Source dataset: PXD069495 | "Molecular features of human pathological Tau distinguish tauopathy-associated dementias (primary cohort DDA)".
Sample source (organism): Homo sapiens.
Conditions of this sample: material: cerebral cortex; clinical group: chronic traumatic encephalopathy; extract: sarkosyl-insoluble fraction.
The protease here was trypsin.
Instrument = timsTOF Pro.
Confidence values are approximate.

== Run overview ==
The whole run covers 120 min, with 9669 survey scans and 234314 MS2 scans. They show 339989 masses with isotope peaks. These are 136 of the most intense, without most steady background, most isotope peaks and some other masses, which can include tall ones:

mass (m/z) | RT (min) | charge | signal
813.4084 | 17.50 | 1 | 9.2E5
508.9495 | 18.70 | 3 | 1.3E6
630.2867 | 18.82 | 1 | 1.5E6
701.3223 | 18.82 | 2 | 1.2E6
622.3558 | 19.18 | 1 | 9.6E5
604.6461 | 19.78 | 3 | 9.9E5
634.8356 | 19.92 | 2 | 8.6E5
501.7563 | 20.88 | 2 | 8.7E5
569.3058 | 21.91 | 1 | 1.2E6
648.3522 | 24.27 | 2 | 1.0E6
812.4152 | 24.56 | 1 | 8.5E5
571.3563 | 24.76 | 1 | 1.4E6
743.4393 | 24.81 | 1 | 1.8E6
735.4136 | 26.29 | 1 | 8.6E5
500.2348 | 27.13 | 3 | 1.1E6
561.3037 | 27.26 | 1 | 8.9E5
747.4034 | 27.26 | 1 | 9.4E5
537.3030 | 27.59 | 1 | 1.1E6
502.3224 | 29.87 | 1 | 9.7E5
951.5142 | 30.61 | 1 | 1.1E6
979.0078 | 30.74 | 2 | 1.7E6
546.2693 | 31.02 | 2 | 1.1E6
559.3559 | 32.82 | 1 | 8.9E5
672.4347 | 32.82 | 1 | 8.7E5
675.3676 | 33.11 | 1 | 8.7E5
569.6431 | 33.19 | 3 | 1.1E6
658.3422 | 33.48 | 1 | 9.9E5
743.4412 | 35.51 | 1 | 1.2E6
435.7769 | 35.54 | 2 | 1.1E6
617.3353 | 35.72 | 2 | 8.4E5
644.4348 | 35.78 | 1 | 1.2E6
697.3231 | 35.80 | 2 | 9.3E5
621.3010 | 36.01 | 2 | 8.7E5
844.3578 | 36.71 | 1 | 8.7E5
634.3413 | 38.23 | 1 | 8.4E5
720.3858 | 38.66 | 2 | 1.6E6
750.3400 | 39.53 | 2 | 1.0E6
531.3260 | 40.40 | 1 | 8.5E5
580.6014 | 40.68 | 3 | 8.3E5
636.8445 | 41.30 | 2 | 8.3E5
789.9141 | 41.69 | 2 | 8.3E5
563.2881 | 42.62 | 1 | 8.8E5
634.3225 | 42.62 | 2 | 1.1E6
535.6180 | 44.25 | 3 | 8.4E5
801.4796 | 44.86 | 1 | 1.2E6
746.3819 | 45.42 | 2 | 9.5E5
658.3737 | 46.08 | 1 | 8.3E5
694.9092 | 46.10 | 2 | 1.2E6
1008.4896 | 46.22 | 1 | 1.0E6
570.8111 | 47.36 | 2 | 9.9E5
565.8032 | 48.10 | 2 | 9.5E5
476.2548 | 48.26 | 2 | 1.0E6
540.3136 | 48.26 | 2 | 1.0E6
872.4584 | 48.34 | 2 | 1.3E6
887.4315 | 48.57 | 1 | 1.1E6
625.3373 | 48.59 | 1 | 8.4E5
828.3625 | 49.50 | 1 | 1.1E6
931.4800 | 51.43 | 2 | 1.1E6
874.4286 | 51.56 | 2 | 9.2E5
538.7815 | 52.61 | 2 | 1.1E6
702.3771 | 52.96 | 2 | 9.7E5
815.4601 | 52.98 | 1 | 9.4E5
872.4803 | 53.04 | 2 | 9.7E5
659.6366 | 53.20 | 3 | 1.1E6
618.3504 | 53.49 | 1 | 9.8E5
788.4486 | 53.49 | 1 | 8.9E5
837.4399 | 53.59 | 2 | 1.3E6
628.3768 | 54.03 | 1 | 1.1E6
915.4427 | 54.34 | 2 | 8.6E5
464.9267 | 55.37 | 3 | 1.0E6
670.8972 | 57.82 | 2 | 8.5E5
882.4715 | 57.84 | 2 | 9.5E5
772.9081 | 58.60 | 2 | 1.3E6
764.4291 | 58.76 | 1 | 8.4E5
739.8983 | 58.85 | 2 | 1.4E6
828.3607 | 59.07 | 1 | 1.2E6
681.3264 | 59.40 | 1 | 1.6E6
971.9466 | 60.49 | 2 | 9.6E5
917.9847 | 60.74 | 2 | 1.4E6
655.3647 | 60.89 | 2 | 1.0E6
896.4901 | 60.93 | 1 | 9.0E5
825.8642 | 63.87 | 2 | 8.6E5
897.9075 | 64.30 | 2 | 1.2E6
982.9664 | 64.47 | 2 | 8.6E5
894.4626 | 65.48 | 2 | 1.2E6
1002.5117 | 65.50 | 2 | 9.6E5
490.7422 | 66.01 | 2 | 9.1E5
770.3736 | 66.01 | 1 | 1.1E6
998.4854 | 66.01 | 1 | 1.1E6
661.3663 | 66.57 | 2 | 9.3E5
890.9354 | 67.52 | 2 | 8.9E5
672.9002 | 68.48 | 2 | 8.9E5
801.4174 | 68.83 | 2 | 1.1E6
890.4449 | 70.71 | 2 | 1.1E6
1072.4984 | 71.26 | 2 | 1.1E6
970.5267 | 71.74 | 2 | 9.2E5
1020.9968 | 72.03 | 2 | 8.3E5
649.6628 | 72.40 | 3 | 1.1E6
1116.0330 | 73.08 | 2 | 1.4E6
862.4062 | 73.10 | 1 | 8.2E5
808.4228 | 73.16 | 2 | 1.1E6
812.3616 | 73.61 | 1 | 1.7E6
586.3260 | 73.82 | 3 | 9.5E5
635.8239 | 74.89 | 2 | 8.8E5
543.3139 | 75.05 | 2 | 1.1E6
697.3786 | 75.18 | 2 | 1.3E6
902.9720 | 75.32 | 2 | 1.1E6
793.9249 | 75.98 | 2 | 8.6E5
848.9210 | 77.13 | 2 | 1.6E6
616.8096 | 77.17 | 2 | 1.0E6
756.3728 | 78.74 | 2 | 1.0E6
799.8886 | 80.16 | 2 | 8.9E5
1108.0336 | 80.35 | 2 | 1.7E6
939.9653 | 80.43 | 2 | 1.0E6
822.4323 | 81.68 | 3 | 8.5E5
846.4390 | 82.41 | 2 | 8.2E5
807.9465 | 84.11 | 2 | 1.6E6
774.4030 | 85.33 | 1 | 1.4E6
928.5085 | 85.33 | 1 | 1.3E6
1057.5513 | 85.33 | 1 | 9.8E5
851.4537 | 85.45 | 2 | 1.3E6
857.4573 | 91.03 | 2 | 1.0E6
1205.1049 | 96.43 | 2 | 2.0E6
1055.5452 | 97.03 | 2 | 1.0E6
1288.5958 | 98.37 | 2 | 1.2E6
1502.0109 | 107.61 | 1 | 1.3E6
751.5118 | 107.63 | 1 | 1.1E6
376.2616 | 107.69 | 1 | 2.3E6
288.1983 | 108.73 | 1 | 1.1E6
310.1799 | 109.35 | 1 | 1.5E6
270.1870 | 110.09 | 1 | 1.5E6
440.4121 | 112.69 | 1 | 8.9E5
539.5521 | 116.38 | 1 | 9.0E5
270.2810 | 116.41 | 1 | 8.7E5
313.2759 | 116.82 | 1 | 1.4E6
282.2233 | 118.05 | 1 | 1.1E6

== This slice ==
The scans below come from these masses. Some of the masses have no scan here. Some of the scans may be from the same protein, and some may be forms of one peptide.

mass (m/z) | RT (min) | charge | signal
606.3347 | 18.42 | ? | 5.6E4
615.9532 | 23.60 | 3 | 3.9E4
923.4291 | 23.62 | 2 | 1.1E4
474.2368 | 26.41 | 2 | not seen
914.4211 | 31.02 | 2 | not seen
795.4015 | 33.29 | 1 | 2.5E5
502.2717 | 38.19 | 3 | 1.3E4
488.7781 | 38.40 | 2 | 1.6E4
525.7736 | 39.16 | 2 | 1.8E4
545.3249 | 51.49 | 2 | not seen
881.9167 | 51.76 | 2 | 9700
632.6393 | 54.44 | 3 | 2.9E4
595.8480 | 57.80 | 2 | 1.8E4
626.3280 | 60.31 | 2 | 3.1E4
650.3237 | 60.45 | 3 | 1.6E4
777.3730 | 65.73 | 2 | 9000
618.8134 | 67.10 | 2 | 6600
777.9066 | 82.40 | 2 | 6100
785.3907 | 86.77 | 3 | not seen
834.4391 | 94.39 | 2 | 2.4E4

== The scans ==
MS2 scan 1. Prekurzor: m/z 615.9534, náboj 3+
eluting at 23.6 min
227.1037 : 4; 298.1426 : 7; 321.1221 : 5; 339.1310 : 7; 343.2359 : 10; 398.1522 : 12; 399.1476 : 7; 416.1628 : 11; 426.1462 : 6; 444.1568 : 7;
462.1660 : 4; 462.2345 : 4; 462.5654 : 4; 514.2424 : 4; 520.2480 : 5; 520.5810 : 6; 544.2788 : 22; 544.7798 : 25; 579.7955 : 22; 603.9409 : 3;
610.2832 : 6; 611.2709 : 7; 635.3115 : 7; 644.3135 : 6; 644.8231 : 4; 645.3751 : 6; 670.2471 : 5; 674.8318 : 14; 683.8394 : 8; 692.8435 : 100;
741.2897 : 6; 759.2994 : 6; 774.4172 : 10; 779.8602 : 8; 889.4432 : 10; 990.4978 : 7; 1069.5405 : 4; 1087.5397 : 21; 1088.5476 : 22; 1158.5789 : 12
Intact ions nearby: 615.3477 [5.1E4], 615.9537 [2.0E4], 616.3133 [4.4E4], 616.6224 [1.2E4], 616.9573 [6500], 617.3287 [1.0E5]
Best match: EGTC[+71.0371]PEAPTDEC[+71.0371]KPVK - firm
From: Serotransferrin (TF, P02787)
Peak identities: 227.1037 -> PE internal, 298.1426 -> PEA internal, 343.2359 -> y3, 444.1568 -> b4-H2O, 462.1660 -> b4, 520.2480 -> y13^3+, 520.5810 -> y13^3+ isotope, 544.2788 -> y9^2+, 544.7798 -> y9^2+ isotope, 579.7955 -> y10^2+, 610.2832 -> parent-NH3^3+, 611.2709 -> PEAPTD internal, 635.3115 -> y11-H2O^2+, 644.3135 -> y11^2+, 645.3751 -> y5, 670.2471 -> b6-H2O, 683.8394 -> y12-H2O^2+, 692.8435 -> y12^2+, 741.2897 -> b7-H2O, 759.2994 -> b7, 774.4172 -> y6, 779.8602 -> y13^2+, 889.4432 -> y7, 990.4978 -> y8, 1069.5405 -> y9-H2O, 1087.5397 -> y9, 1088.5476 -> y9 isotope, 1158.5789 -> y10

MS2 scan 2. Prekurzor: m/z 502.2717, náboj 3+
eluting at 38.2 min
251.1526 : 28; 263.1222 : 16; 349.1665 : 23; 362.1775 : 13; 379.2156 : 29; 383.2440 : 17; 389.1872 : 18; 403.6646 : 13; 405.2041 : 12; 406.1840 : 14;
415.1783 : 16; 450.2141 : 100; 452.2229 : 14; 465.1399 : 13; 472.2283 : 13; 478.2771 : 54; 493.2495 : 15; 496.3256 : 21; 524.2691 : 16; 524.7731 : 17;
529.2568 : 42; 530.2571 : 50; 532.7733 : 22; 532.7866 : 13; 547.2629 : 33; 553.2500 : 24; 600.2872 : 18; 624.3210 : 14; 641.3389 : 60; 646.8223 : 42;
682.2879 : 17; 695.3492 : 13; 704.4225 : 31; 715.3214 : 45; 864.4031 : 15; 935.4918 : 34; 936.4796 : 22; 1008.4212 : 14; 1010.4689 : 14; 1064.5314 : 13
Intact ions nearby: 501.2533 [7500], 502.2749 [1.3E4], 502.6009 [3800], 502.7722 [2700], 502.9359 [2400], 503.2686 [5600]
Best match: VIDIEGC[+71.0371]AHIVHK - firm
From: Cystathionine gamma-lyase (CTH, P32929)
Peak identities: 383.2440 -> y3, 496.3256 -> y4, 532.7733 -> y9^2+, 646.8223 -> y11^2+, 704.4225 -> y6, 935.4918 -> y8, 1064.5314 -> y9

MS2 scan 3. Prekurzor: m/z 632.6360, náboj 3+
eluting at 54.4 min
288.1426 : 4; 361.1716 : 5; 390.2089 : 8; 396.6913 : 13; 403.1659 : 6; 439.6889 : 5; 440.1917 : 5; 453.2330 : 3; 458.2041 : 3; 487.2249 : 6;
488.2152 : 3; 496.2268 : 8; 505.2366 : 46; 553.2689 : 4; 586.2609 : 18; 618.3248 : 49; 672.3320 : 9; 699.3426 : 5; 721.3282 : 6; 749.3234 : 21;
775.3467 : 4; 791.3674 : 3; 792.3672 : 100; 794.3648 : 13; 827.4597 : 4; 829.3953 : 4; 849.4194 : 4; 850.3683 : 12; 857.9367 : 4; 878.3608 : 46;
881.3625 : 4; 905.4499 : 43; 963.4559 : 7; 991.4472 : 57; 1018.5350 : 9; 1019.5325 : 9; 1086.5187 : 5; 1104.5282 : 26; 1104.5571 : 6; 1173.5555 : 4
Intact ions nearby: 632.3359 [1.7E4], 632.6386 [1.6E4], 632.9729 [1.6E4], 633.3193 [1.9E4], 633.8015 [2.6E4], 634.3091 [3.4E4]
Best match: ADRDQYELLC[+71.0371]LDNTR - firm
From: Serotransferrin (TF, P02787)
Peak identities: 390.2089 -> y3, 396.6913 -> y6^2+, 403.1659 -> C[+71.0371]LD internal, 439.6889 -> b7^2+, 440.1917 -> b4-H2O, 453.2330 -> y7^2+, 458.2041 -> b4, 487.2249 -> y4-H2O, 488.2152 -> y4-NH3, 496.2268 -> b8^2+, 505.2366 -> y4, 586.2609 -> b5, 618.3248 -> y5, 721.3282 -> a6, 749.3234 -> b6, 775.3467 -> y6-NH3, 792.3672 -> y6, 850.3683 -> a7, 878.3608 -> b7, 905.4499 -> y7, 963.4559 -> a8, 991.4472 -> b8, 1018.5350 -> y8, 1019.5325 -> y8 isotope, 1086.5187 -> b9-H2O, 1104.5282 -> b9

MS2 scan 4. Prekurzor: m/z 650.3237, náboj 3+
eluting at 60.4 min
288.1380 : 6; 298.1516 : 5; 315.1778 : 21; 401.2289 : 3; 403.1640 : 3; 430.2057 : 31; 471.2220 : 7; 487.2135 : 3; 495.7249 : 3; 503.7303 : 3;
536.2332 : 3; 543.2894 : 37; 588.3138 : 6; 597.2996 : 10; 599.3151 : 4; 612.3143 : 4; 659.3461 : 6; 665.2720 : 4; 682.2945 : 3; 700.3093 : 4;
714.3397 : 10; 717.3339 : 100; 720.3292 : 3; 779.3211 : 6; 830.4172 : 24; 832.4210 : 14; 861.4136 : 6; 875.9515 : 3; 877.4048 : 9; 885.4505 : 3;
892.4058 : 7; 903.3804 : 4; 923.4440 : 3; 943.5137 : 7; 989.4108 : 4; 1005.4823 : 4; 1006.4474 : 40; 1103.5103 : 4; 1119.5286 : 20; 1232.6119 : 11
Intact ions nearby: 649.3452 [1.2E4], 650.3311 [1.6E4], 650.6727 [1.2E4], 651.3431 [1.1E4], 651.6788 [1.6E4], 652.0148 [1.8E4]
Best match: NLNEKDYELLC[+71.0371]LDGT[-18.0106]R - good
From: Serotransferrin (TF, P02787)
Peak identities: 288.1380 -> LC[+71.0371] internal, 298.1516 -> y3-NH3, 315.1778 -> y3, 403.1640 -> C[+71.0371]LD internal, 430.2057 -> y4, 471.2220 -> b4, 487.2135 -> NEKD internal, 503.7303 -> b8^2+, 536.2332 -> EKDY internal, 543.2894 -> y5, 599.3151 -> b5, 700.3093 -> y6-NH3, 714.3397 -> b6, 717.3339 -> y6, 830.4172 -> y7, 861.4136 -> y14^2+, 877.4048 -> b7, 943.5137 -> y8, 989.4108 -> b8-NH3, 1006.4474 -> b8, 1119.5286 -> b9, 1232.6119 -> b10

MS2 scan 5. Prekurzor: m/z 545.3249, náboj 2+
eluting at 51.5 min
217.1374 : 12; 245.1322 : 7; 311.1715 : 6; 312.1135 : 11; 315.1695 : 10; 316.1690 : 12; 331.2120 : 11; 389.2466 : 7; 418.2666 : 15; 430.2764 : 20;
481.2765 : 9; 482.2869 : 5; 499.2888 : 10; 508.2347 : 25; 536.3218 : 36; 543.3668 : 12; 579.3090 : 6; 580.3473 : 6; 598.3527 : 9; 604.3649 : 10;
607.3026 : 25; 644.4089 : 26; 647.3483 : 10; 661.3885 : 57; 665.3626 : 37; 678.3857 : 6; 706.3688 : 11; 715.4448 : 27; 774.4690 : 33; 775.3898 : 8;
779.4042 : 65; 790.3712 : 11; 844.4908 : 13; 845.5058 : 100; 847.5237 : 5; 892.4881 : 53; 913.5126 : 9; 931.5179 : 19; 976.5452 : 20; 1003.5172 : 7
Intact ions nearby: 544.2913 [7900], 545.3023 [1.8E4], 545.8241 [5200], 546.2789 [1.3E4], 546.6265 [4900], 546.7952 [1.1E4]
Best match: LMALGSVAVTK - firm
From: Transgelin-3 (TAGLN3, Q9UI15)
Peak identities: 217.1374 -> a2, 245.1322 -> b2, 316.1690 -> b3, 418.2666 -> y4, 536.3218 -> parent-H2O^2+, 604.3649 -> y6, 661.3885 -> y7, 774.4690 -> y8, 845.5058 -> y9, 976.5452 -> y10

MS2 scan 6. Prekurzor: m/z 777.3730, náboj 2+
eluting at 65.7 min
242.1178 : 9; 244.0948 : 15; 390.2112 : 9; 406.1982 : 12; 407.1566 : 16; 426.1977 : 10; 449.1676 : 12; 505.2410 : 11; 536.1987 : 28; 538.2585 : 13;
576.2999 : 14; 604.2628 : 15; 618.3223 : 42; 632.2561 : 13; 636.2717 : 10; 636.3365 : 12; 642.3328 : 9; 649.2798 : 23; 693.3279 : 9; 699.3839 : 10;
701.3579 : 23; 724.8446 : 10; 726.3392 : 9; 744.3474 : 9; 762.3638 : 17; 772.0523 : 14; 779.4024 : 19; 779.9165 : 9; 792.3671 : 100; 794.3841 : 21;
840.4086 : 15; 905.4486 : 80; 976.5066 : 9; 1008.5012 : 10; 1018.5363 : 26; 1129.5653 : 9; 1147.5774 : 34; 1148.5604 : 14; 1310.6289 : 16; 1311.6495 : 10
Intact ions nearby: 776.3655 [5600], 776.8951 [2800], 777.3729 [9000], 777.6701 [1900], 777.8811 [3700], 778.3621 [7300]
Relative to scan 3, this peptide measures about 342.15 Da lighter. Recurring here: that scan's y3, y4, y5, y6, y7 and y8. Moved by the same mass: that scan's b7 to 536.1987 (b4 here), b8 to 649.2798 (b5 here), b9 to 762.3638 (b6 here).
Best match: DQYELLC[+71.0371]LDNTR - firm
From: Serotransferrin (TF, P02787)
Peak identities: 244.0948 -> b2, 390.2112 -> y3, 406.1982 -> YEL internal, 407.1566 -> b3, 505.2410 -> y4, 536.1987 -> b4, 618.3223 -> y5, 632.2561 -> b5-NH3, 649.2798 -> b5, 744.3474 -> b6-H2O, 762.3638 -> b6, 792.3671 -> y6, 905.4486 -> y7, 1018.5363 -> y8, 1129.5653 -> y9-H2O, 1147.5774 -> y9, 1310.6289 -> y10

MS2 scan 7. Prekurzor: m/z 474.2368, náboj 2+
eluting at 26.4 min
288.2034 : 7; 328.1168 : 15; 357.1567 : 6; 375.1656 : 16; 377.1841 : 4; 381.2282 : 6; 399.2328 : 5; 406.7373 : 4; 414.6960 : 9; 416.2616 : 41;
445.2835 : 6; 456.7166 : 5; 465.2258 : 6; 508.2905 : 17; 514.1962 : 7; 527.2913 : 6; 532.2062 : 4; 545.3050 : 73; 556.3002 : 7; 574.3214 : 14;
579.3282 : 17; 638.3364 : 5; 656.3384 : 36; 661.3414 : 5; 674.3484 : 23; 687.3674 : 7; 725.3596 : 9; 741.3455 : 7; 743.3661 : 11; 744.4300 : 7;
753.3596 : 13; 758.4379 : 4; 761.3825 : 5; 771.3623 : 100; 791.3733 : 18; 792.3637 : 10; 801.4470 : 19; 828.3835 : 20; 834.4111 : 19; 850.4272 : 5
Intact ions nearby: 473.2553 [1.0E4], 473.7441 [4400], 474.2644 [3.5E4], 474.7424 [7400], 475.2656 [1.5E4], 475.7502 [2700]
Best match: unassigned

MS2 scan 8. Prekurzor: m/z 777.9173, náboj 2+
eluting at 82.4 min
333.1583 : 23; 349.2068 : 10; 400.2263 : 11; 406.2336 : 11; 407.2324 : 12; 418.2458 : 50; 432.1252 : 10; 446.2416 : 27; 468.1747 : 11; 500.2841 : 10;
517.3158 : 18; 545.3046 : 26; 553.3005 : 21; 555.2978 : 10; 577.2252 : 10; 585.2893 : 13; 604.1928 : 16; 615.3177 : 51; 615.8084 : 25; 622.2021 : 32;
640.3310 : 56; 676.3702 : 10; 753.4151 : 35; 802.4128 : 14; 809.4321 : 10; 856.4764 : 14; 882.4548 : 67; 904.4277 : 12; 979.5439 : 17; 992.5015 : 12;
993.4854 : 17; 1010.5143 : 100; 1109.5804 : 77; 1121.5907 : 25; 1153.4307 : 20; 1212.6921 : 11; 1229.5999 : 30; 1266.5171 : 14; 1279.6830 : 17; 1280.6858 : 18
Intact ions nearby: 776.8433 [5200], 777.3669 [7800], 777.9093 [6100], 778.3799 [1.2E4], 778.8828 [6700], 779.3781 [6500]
Best match: GFAGLVQEISFGTTK - firm
From: T-complex protein 1 subunit epsilon (CCT5, P48643)
Peak identities: 333.1583 -> b4, 349.2068 -> y3, 406.2336 -> y4, 418.2458 -> a5, 446.2416 -> b5, 517.3158 -> a6, 545.3046 -> b6, 553.3005 -> y5, 555.2978 -> y10^2+, 640.3310 -> y6, 753.4151 -> y7, 802.4128 -> b8, 882.4548 -> y8, 992.5015 -> y9-H2O, 993.4854 -> y9-NH3, 1010.5143 -> y9, 1109.5804 -> y10, 1279.6830 -> y12, 1280.6858 -> y12 isotope

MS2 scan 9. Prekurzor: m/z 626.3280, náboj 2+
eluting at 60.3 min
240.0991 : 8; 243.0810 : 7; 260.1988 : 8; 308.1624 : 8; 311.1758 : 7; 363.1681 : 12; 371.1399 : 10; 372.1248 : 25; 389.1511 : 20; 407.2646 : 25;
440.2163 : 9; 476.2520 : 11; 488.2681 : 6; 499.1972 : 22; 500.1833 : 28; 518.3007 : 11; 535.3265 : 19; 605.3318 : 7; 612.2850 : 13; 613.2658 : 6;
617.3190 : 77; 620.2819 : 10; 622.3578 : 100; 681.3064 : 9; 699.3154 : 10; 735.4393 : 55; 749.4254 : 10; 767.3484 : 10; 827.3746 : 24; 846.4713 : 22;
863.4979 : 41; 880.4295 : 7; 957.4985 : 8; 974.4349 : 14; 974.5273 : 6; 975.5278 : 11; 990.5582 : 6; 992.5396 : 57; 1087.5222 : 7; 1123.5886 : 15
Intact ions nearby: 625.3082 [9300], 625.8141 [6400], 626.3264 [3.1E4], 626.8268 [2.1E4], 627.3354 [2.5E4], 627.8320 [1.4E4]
Best match: QMEQISQFLK - firm
From: Transgelin-3 (TAGLN3, Q9UI15)
Peak identities: 243.0810 -> b2-NH3, 260.1988 -> y2, 363.1681 -> SQF internal, 371.1399 -> b3-H2O, 372.1248 -> b3-NH3, 389.1511 -> b3, 407.2646 -> y3, 476.2520 -> ISQF internal, 488.2681 -> y8-NH3^2+, 499.1972 -> b4-H2O, 500.1833 -> b4-NH3, 518.3007 -> y4-NH3, 535.3265 -> y4, 605.3318 -> y5-NH3, 612.2850 -> b5-H2O, 613.2658 -> b5-NH3, 617.3190 -> parent-H2O^2+, 622.3578 -> y5, 699.3154 -> b6-H2O, 735.4393 -> y6, 827.3746 -> b7-H2O, 846.4713 -> y7-NH3, 863.4979 -> y7, 974.4349 -> b8-H2O, 974.5273 -> y8-H2O, 975.5278 -> y8-NH3, 992.5396 -> y8, 1087.5222 -> b9-H2O, 1123.5886 -> y9

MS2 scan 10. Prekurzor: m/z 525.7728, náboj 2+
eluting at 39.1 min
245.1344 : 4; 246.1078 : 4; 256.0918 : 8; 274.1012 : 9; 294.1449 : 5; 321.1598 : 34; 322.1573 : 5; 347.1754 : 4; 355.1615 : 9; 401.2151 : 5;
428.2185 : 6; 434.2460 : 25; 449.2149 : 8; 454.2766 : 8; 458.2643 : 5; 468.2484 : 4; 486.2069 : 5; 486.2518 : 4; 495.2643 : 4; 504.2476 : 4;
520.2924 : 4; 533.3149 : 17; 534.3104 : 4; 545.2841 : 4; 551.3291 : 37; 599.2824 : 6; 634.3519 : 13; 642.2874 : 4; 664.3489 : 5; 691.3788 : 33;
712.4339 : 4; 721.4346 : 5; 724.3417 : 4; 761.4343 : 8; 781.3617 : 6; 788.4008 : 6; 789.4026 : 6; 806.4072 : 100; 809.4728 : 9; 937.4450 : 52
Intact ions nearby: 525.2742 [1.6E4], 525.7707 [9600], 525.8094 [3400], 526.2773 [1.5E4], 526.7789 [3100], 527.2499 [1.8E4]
Best match: LMDGTVLC[+71.0371]K - firm
From: Transgelin-3 (TAGLN3, Q9UI15)
Peak identities: 245.1344 -> b2, 256.0918 -> DGT-H2O internal, 274.1012 -> DGT internal, 321.1598 -> y2, 434.2460 -> y3, 533.3149 -> y4, 599.2824 -> b6-H2O, 634.3519 -> y5, 691.3788 -> y6, 788.4008 -> y7-H2O, 789.4026 -> y7-H2O isotope, 806.4072 -> y7, 937.4450 -> y8

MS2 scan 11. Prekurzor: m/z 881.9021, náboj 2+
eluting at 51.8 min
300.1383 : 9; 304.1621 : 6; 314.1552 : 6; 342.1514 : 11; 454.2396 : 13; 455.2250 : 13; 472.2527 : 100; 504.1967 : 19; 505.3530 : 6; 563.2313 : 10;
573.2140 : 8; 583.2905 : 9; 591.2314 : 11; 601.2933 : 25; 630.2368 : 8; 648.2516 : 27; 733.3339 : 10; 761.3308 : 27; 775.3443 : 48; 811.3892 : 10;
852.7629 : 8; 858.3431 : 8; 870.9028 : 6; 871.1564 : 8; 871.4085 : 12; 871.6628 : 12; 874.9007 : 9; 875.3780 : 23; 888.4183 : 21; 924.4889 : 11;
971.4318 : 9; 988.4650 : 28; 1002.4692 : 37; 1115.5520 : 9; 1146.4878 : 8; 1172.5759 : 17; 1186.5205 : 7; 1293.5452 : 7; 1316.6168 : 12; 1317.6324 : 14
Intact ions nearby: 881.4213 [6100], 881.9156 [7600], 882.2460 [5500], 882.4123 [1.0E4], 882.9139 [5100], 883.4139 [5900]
Best match: [+27.9949]-LC[+71.0371]MGSGLNLC[+71.0371]EPNNK - good
From: Serotransferrin (TF, P02787)
Peak identities: 454.2396 -> y4-H2O, 455.2250 -> y4-NH3, 472.2527 -> y4, 504.1967 -> b4, 563.2313 -> a5, 573.2140 -> b5-H2O, 583.2905 -> y5-H2O, 591.2314 -> b5, 601.2933 -> y5, 630.2368 -> b6-H2O, 648.2516 -> b6, 733.3339 -> a7, 761.3308 -> b7, 775.3443 -> y6, 858.3431 -> b8-NH3, 871.4085 -> y7-NH3, 875.3780 -> b8, 888.4183 -> y7, 971.4318 -> b9-NH3, 988.4650 -> b9, 1002.4692 -> y8, 1115.5520 -> y9, 1172.5759 -> y10, 1316.6168 -> y12

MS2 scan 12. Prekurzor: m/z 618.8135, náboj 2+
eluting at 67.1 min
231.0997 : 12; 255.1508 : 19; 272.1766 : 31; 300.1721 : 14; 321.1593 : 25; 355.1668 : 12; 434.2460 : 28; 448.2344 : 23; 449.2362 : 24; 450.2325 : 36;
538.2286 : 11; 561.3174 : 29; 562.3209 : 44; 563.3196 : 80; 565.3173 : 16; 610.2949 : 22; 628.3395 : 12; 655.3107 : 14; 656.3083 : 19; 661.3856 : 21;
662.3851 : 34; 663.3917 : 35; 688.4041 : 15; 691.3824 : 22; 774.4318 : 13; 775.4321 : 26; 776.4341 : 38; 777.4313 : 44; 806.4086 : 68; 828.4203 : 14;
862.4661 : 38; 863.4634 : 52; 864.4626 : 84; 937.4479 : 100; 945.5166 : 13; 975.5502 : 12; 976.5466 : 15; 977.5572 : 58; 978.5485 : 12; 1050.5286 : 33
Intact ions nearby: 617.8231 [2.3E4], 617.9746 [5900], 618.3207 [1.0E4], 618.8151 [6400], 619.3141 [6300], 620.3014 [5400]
Relative to scan 10, the neutral mass is about 186.08 Da heavier. Recurring here: scan 10's y2, y3, y6, y7 and y8.
Best match: WLMDGTVLC[+71.0371]K - firm
From: Transgelin-3 (TAGLN3, Q9UI15)
Peak identities: 272.1766 -> a2, 300.1721 -> b2, 321.1593 -> y2, 434.2460 -> y3, 610.2949 -> parent-NH3^2+, 691.3824 -> y6, 806.4086 -> y7, 937.4479 -> y8, 1050.5286 -> y9

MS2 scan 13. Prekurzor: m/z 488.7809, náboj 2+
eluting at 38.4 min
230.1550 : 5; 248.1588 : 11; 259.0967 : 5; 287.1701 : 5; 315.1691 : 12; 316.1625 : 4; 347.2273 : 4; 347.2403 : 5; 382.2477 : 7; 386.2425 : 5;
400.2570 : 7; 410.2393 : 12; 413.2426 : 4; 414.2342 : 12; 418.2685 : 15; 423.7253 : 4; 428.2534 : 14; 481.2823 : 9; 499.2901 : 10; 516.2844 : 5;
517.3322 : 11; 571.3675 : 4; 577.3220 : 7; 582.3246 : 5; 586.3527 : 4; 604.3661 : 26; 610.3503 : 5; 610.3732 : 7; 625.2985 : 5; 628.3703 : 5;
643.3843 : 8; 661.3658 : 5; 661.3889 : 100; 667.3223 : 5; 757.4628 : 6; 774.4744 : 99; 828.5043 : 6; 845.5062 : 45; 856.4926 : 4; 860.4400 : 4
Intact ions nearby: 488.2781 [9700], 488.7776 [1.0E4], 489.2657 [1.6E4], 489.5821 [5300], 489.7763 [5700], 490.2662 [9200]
Compared with scan 5, the neutral mass is about 113.09 Da lighter. Recurring here: scan 5's y4, y6, y7, y8 and y9.
Best match: MALGSVAVTK - firm
From: Transgelin-3 (TAGLN3, Q9UI15)
Peak identities: 248.1588 -> y2, 347.2273 -> y3, 400.2570 -> y4-H2O, 418.2685 -> y4, 517.3322 -> y5, 586.3527 -> y6-H2O, 604.3661 -> y6, 643.3843 -> y7-H2O, 661.3889 -> y7, 774.4744 -> y8, 845.5062 -> y9

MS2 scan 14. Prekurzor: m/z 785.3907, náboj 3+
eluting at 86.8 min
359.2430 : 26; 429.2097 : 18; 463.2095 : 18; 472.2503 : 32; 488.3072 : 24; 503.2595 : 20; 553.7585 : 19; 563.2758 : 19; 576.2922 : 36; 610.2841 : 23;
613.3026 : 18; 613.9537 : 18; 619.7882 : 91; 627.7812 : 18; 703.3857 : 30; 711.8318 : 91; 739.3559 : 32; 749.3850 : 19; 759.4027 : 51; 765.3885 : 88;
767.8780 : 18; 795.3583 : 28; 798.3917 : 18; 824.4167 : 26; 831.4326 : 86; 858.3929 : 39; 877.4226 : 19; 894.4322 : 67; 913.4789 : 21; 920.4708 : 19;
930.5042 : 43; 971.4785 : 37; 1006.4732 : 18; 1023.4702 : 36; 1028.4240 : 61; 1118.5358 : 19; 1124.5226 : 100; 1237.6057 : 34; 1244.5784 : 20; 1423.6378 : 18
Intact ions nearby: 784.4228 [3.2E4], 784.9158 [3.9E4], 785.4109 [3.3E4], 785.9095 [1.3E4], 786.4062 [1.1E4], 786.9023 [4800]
Best match: FLQNSLGAVPSPIDC[+71.0371]YLC[+71.0371]NR with an M+2 precursor - good
From: Cystathionine gamma-lyase (CTH, P32929)
Peak identities: 463.2095 -> y3, 503.2595 -> b4, 576.2922 -> y4, 619.7882 -> y9^2+, 703.3857 -> b6, 711.8318 -> y11^2+, 739.3559 -> y5, 831.4326 -> b8, 913.4789 -> b9-NH3, 930.5042 -> b9, 1028.4240 -> y7

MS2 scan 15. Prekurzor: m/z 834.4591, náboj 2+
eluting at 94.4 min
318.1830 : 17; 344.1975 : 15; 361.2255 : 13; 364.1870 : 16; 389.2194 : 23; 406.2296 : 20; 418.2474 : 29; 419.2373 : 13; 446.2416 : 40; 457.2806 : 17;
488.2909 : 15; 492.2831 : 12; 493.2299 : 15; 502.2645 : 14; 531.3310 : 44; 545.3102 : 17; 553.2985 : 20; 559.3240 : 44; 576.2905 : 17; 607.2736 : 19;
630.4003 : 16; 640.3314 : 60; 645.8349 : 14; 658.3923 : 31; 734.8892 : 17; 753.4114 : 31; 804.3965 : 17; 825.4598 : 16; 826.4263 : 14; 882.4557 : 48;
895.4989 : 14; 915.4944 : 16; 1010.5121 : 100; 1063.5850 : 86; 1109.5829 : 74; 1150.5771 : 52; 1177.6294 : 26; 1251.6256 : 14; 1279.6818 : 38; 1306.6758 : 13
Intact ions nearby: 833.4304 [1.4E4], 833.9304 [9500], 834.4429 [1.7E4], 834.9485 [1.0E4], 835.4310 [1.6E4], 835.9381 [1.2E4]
Compared with scan 8, the neutral mass is about 113.08 Da heavier. Recurring here: that scan's y4, y5, y6, y7, y8, y9, y10 and y12. Moved by the same mass: that scan's b4 to 446.2416 (b5 here), b5 to 559.3240 (b6 here), b6 to 658.3923 (b7 here), b8 to 915.4944 (b9 here).
Best match: LGFAGLVQEISFGTTK - firm
From: T-complex protein 1 subunit epsilon (CCT5, P48643)
Peak identities: 318.1830 -> b3, 361.2255 -> a4, 389.2194 -> b4, 406.2296 -> y4, 418.2474 -> a5, 446.2416 -> b5, 531.3310 -> a6, 553.2985 -> y5, 559.3240 -> b6, 630.4003 -> a7, 640.3314 -> y6, 658.3923 -> b7, 753.4114 -> y7, 882.4557 -> y8, 915.4944 -> b9, 1010.5121 -> y9, 1109.5829 -> y10, 1279.6818 -> y12
Looks chimeric with: SYLENPAFM[+15.9949]LLDLK, 2+, precursor 835.43. Ions: 364.1870 -> b3, 493.2299 -> b4, 607.2736 -> b5, 895.4989 -> y7, 1063.5850 -> y9, 1177.6294 -> y10, 1306.6758 -> y11

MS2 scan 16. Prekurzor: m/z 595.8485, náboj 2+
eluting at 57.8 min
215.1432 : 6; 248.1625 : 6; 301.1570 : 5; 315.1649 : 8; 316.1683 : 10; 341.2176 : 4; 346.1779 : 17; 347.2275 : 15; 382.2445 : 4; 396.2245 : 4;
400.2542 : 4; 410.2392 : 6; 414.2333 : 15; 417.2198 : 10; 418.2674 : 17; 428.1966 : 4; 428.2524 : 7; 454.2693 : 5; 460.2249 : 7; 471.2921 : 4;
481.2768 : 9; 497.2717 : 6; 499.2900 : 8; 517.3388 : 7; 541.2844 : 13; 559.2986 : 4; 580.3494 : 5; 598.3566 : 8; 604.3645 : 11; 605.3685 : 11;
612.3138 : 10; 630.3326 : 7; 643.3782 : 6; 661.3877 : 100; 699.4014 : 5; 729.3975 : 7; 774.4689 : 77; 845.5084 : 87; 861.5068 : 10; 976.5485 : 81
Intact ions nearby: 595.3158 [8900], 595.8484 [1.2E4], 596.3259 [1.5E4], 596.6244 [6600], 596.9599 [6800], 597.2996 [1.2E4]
Relative to scan 5, this peptide measures about 101.05 Da heavier. The peaks in common include scan 5's y4, y6, y7, y8, y9 and y10. Shifted by that mass: that scan's b2 to 346.1779 (b3 here), b3 to 417.2198 (b4 here).
Best match: TLMALGSVAVTK - firm
From: Transgelin-3 (TAGLN3, Q9UI15)
Peak identities: 215.1432 -> b2, 248.1625 -> y2, 315.1649 -> GSVA internal, 316.1683 -> LMA internal, 346.1779 -> b3, 347.2275 -> y3, 400.2542 -> y4-H2O, 417.2198 -> b4, 418.2674 -> y4, 517.3388 -> y5, 604.3645 -> y6, 643.3782 -> y7-H2O, 661.3877 -> y7, 774.4689 -> y8, 845.5084 -> y9, 976.5485 -> y10

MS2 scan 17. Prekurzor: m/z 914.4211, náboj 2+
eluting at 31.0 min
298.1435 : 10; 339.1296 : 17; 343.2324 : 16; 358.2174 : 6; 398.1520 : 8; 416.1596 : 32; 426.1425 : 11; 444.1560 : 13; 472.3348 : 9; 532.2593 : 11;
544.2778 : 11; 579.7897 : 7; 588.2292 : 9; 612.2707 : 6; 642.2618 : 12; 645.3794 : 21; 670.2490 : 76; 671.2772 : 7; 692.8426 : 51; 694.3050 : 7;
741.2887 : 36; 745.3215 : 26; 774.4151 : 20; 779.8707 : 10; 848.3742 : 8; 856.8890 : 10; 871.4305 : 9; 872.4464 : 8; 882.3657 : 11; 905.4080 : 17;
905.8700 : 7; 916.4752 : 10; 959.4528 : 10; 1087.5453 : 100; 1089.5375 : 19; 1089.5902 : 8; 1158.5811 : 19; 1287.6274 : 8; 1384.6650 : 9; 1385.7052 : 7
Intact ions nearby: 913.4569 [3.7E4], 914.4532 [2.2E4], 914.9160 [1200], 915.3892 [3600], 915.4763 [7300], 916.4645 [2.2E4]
Against scan 1, the neutral mass is about 18.01 Da lighter. Shared peaks include that scan's y5, y6, y9, y9^2+, y10, y10^2+, y12^2+ and y13^2+. Shifted by that mass: scan 1's b4 to 444.1560, b7 to 741.2887.
Best match: [-18.0106]-EGTC[+71.0371]PEAPTDEC[+71.0371]KPVK - fair
From: Serotransferrin (TF, P02787), if the peptide is right
Peak identities: 343.2324 -> y3, 416.1596 -> a4, 426.1425 -> b4-H2O, 444.1560 -> b4, 544.2778 -> y9^2+, 579.7897 -> y10^2+, 645.3794 -> y5, 670.2490 -> b6, 692.8426 -> y12^2+, 741.2887 -> b7, 745.3215 -> PTDEC[+71.0371]K internal, 774.4151 -> y6, 779.8707 -> y13^2+, 871.4305 -> y7-H2O, 905.4080 -> parent-H2O^2+, 1087.5453 -> y9, 1158.5811 -> y10, 1287.6274 -> y11, 1384.6650 -> y12

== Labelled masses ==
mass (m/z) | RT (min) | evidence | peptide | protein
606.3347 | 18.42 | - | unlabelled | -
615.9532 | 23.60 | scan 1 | EGTC[+71.0371]PEAPTDEC[+71.0371]KPVK | TF
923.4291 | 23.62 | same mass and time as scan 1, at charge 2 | EGTC[+71.0371]PEAPTDEC[+71.0371]KPVK | TF
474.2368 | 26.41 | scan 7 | unlabelled | -
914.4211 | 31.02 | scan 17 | [-18.0106]-EGTC[+71.0371]PEAPTDEC[+71.0371]KPVK (uncertain) | TF, if the peptide is right
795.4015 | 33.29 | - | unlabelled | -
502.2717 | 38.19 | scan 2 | VIDIEGC[+71.0371]AHIVHK | CTH
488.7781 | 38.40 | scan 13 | MALGSVAVTK | TAGLN3
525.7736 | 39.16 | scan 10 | LMDGTVLC[+71.0371]K | TAGLN3
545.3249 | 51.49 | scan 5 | LMALGSVAVTK | TAGLN3
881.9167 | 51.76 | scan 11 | [+27.9949]-LC[+71.0371]MGSGLNLC[+71.0371]EPNNK | TF
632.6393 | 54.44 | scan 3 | ADRDQYELLC[+71.0371]LDNTR | TF
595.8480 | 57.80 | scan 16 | TLMALGSVAVTK | TAGLN3
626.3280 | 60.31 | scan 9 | QMEQISQFLK | TAGLN3
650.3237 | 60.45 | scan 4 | NLNEKDYELLC[+71.0371]LDGT[-18.0106]R | TF
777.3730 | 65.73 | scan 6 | DQYELLC[+71.0371]LDNTR | TF
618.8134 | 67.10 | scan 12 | WLMDGTVLC[+71.0371]K | TAGLN3
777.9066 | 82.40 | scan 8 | GFAGLVQEISFGTTK | CCT5
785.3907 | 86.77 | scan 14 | FLQNSLGAVPSPIDC[+71.0371]YLC[+71.0371]NR with an M+2 precursor | CTH
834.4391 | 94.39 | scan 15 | LGFAGLVQEISFGTTK | CCT5

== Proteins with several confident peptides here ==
- Scans 1, 3, 4, 6 and 11: 5 peptides of Serotransferrin (TF, P02787). These scans cover residues 237-251, 347-362, 516-530 and 572-587 of its 698 residues. Scan 17 may belong here too.
- Scans 2 and 14: 2 peptides of Cystathionine gamma-lyase (CTH, P32929). These scans cover residues 166-178 and 238-257 of its 405 residues.
- Scans 5, 9, 10, 12, 13 and 16: 6 peptides of Transgelin-3 (TAGLN3, Q9UI15). These scans cover residues 55-64, 89-98 and 128-139 of its 199 residues.
- Scans 8 and 15: 2 peptides of T-complex protein 1 subunit epsilon (CCT5, P48643). These scans cover residues 353-368 of its 541 residues.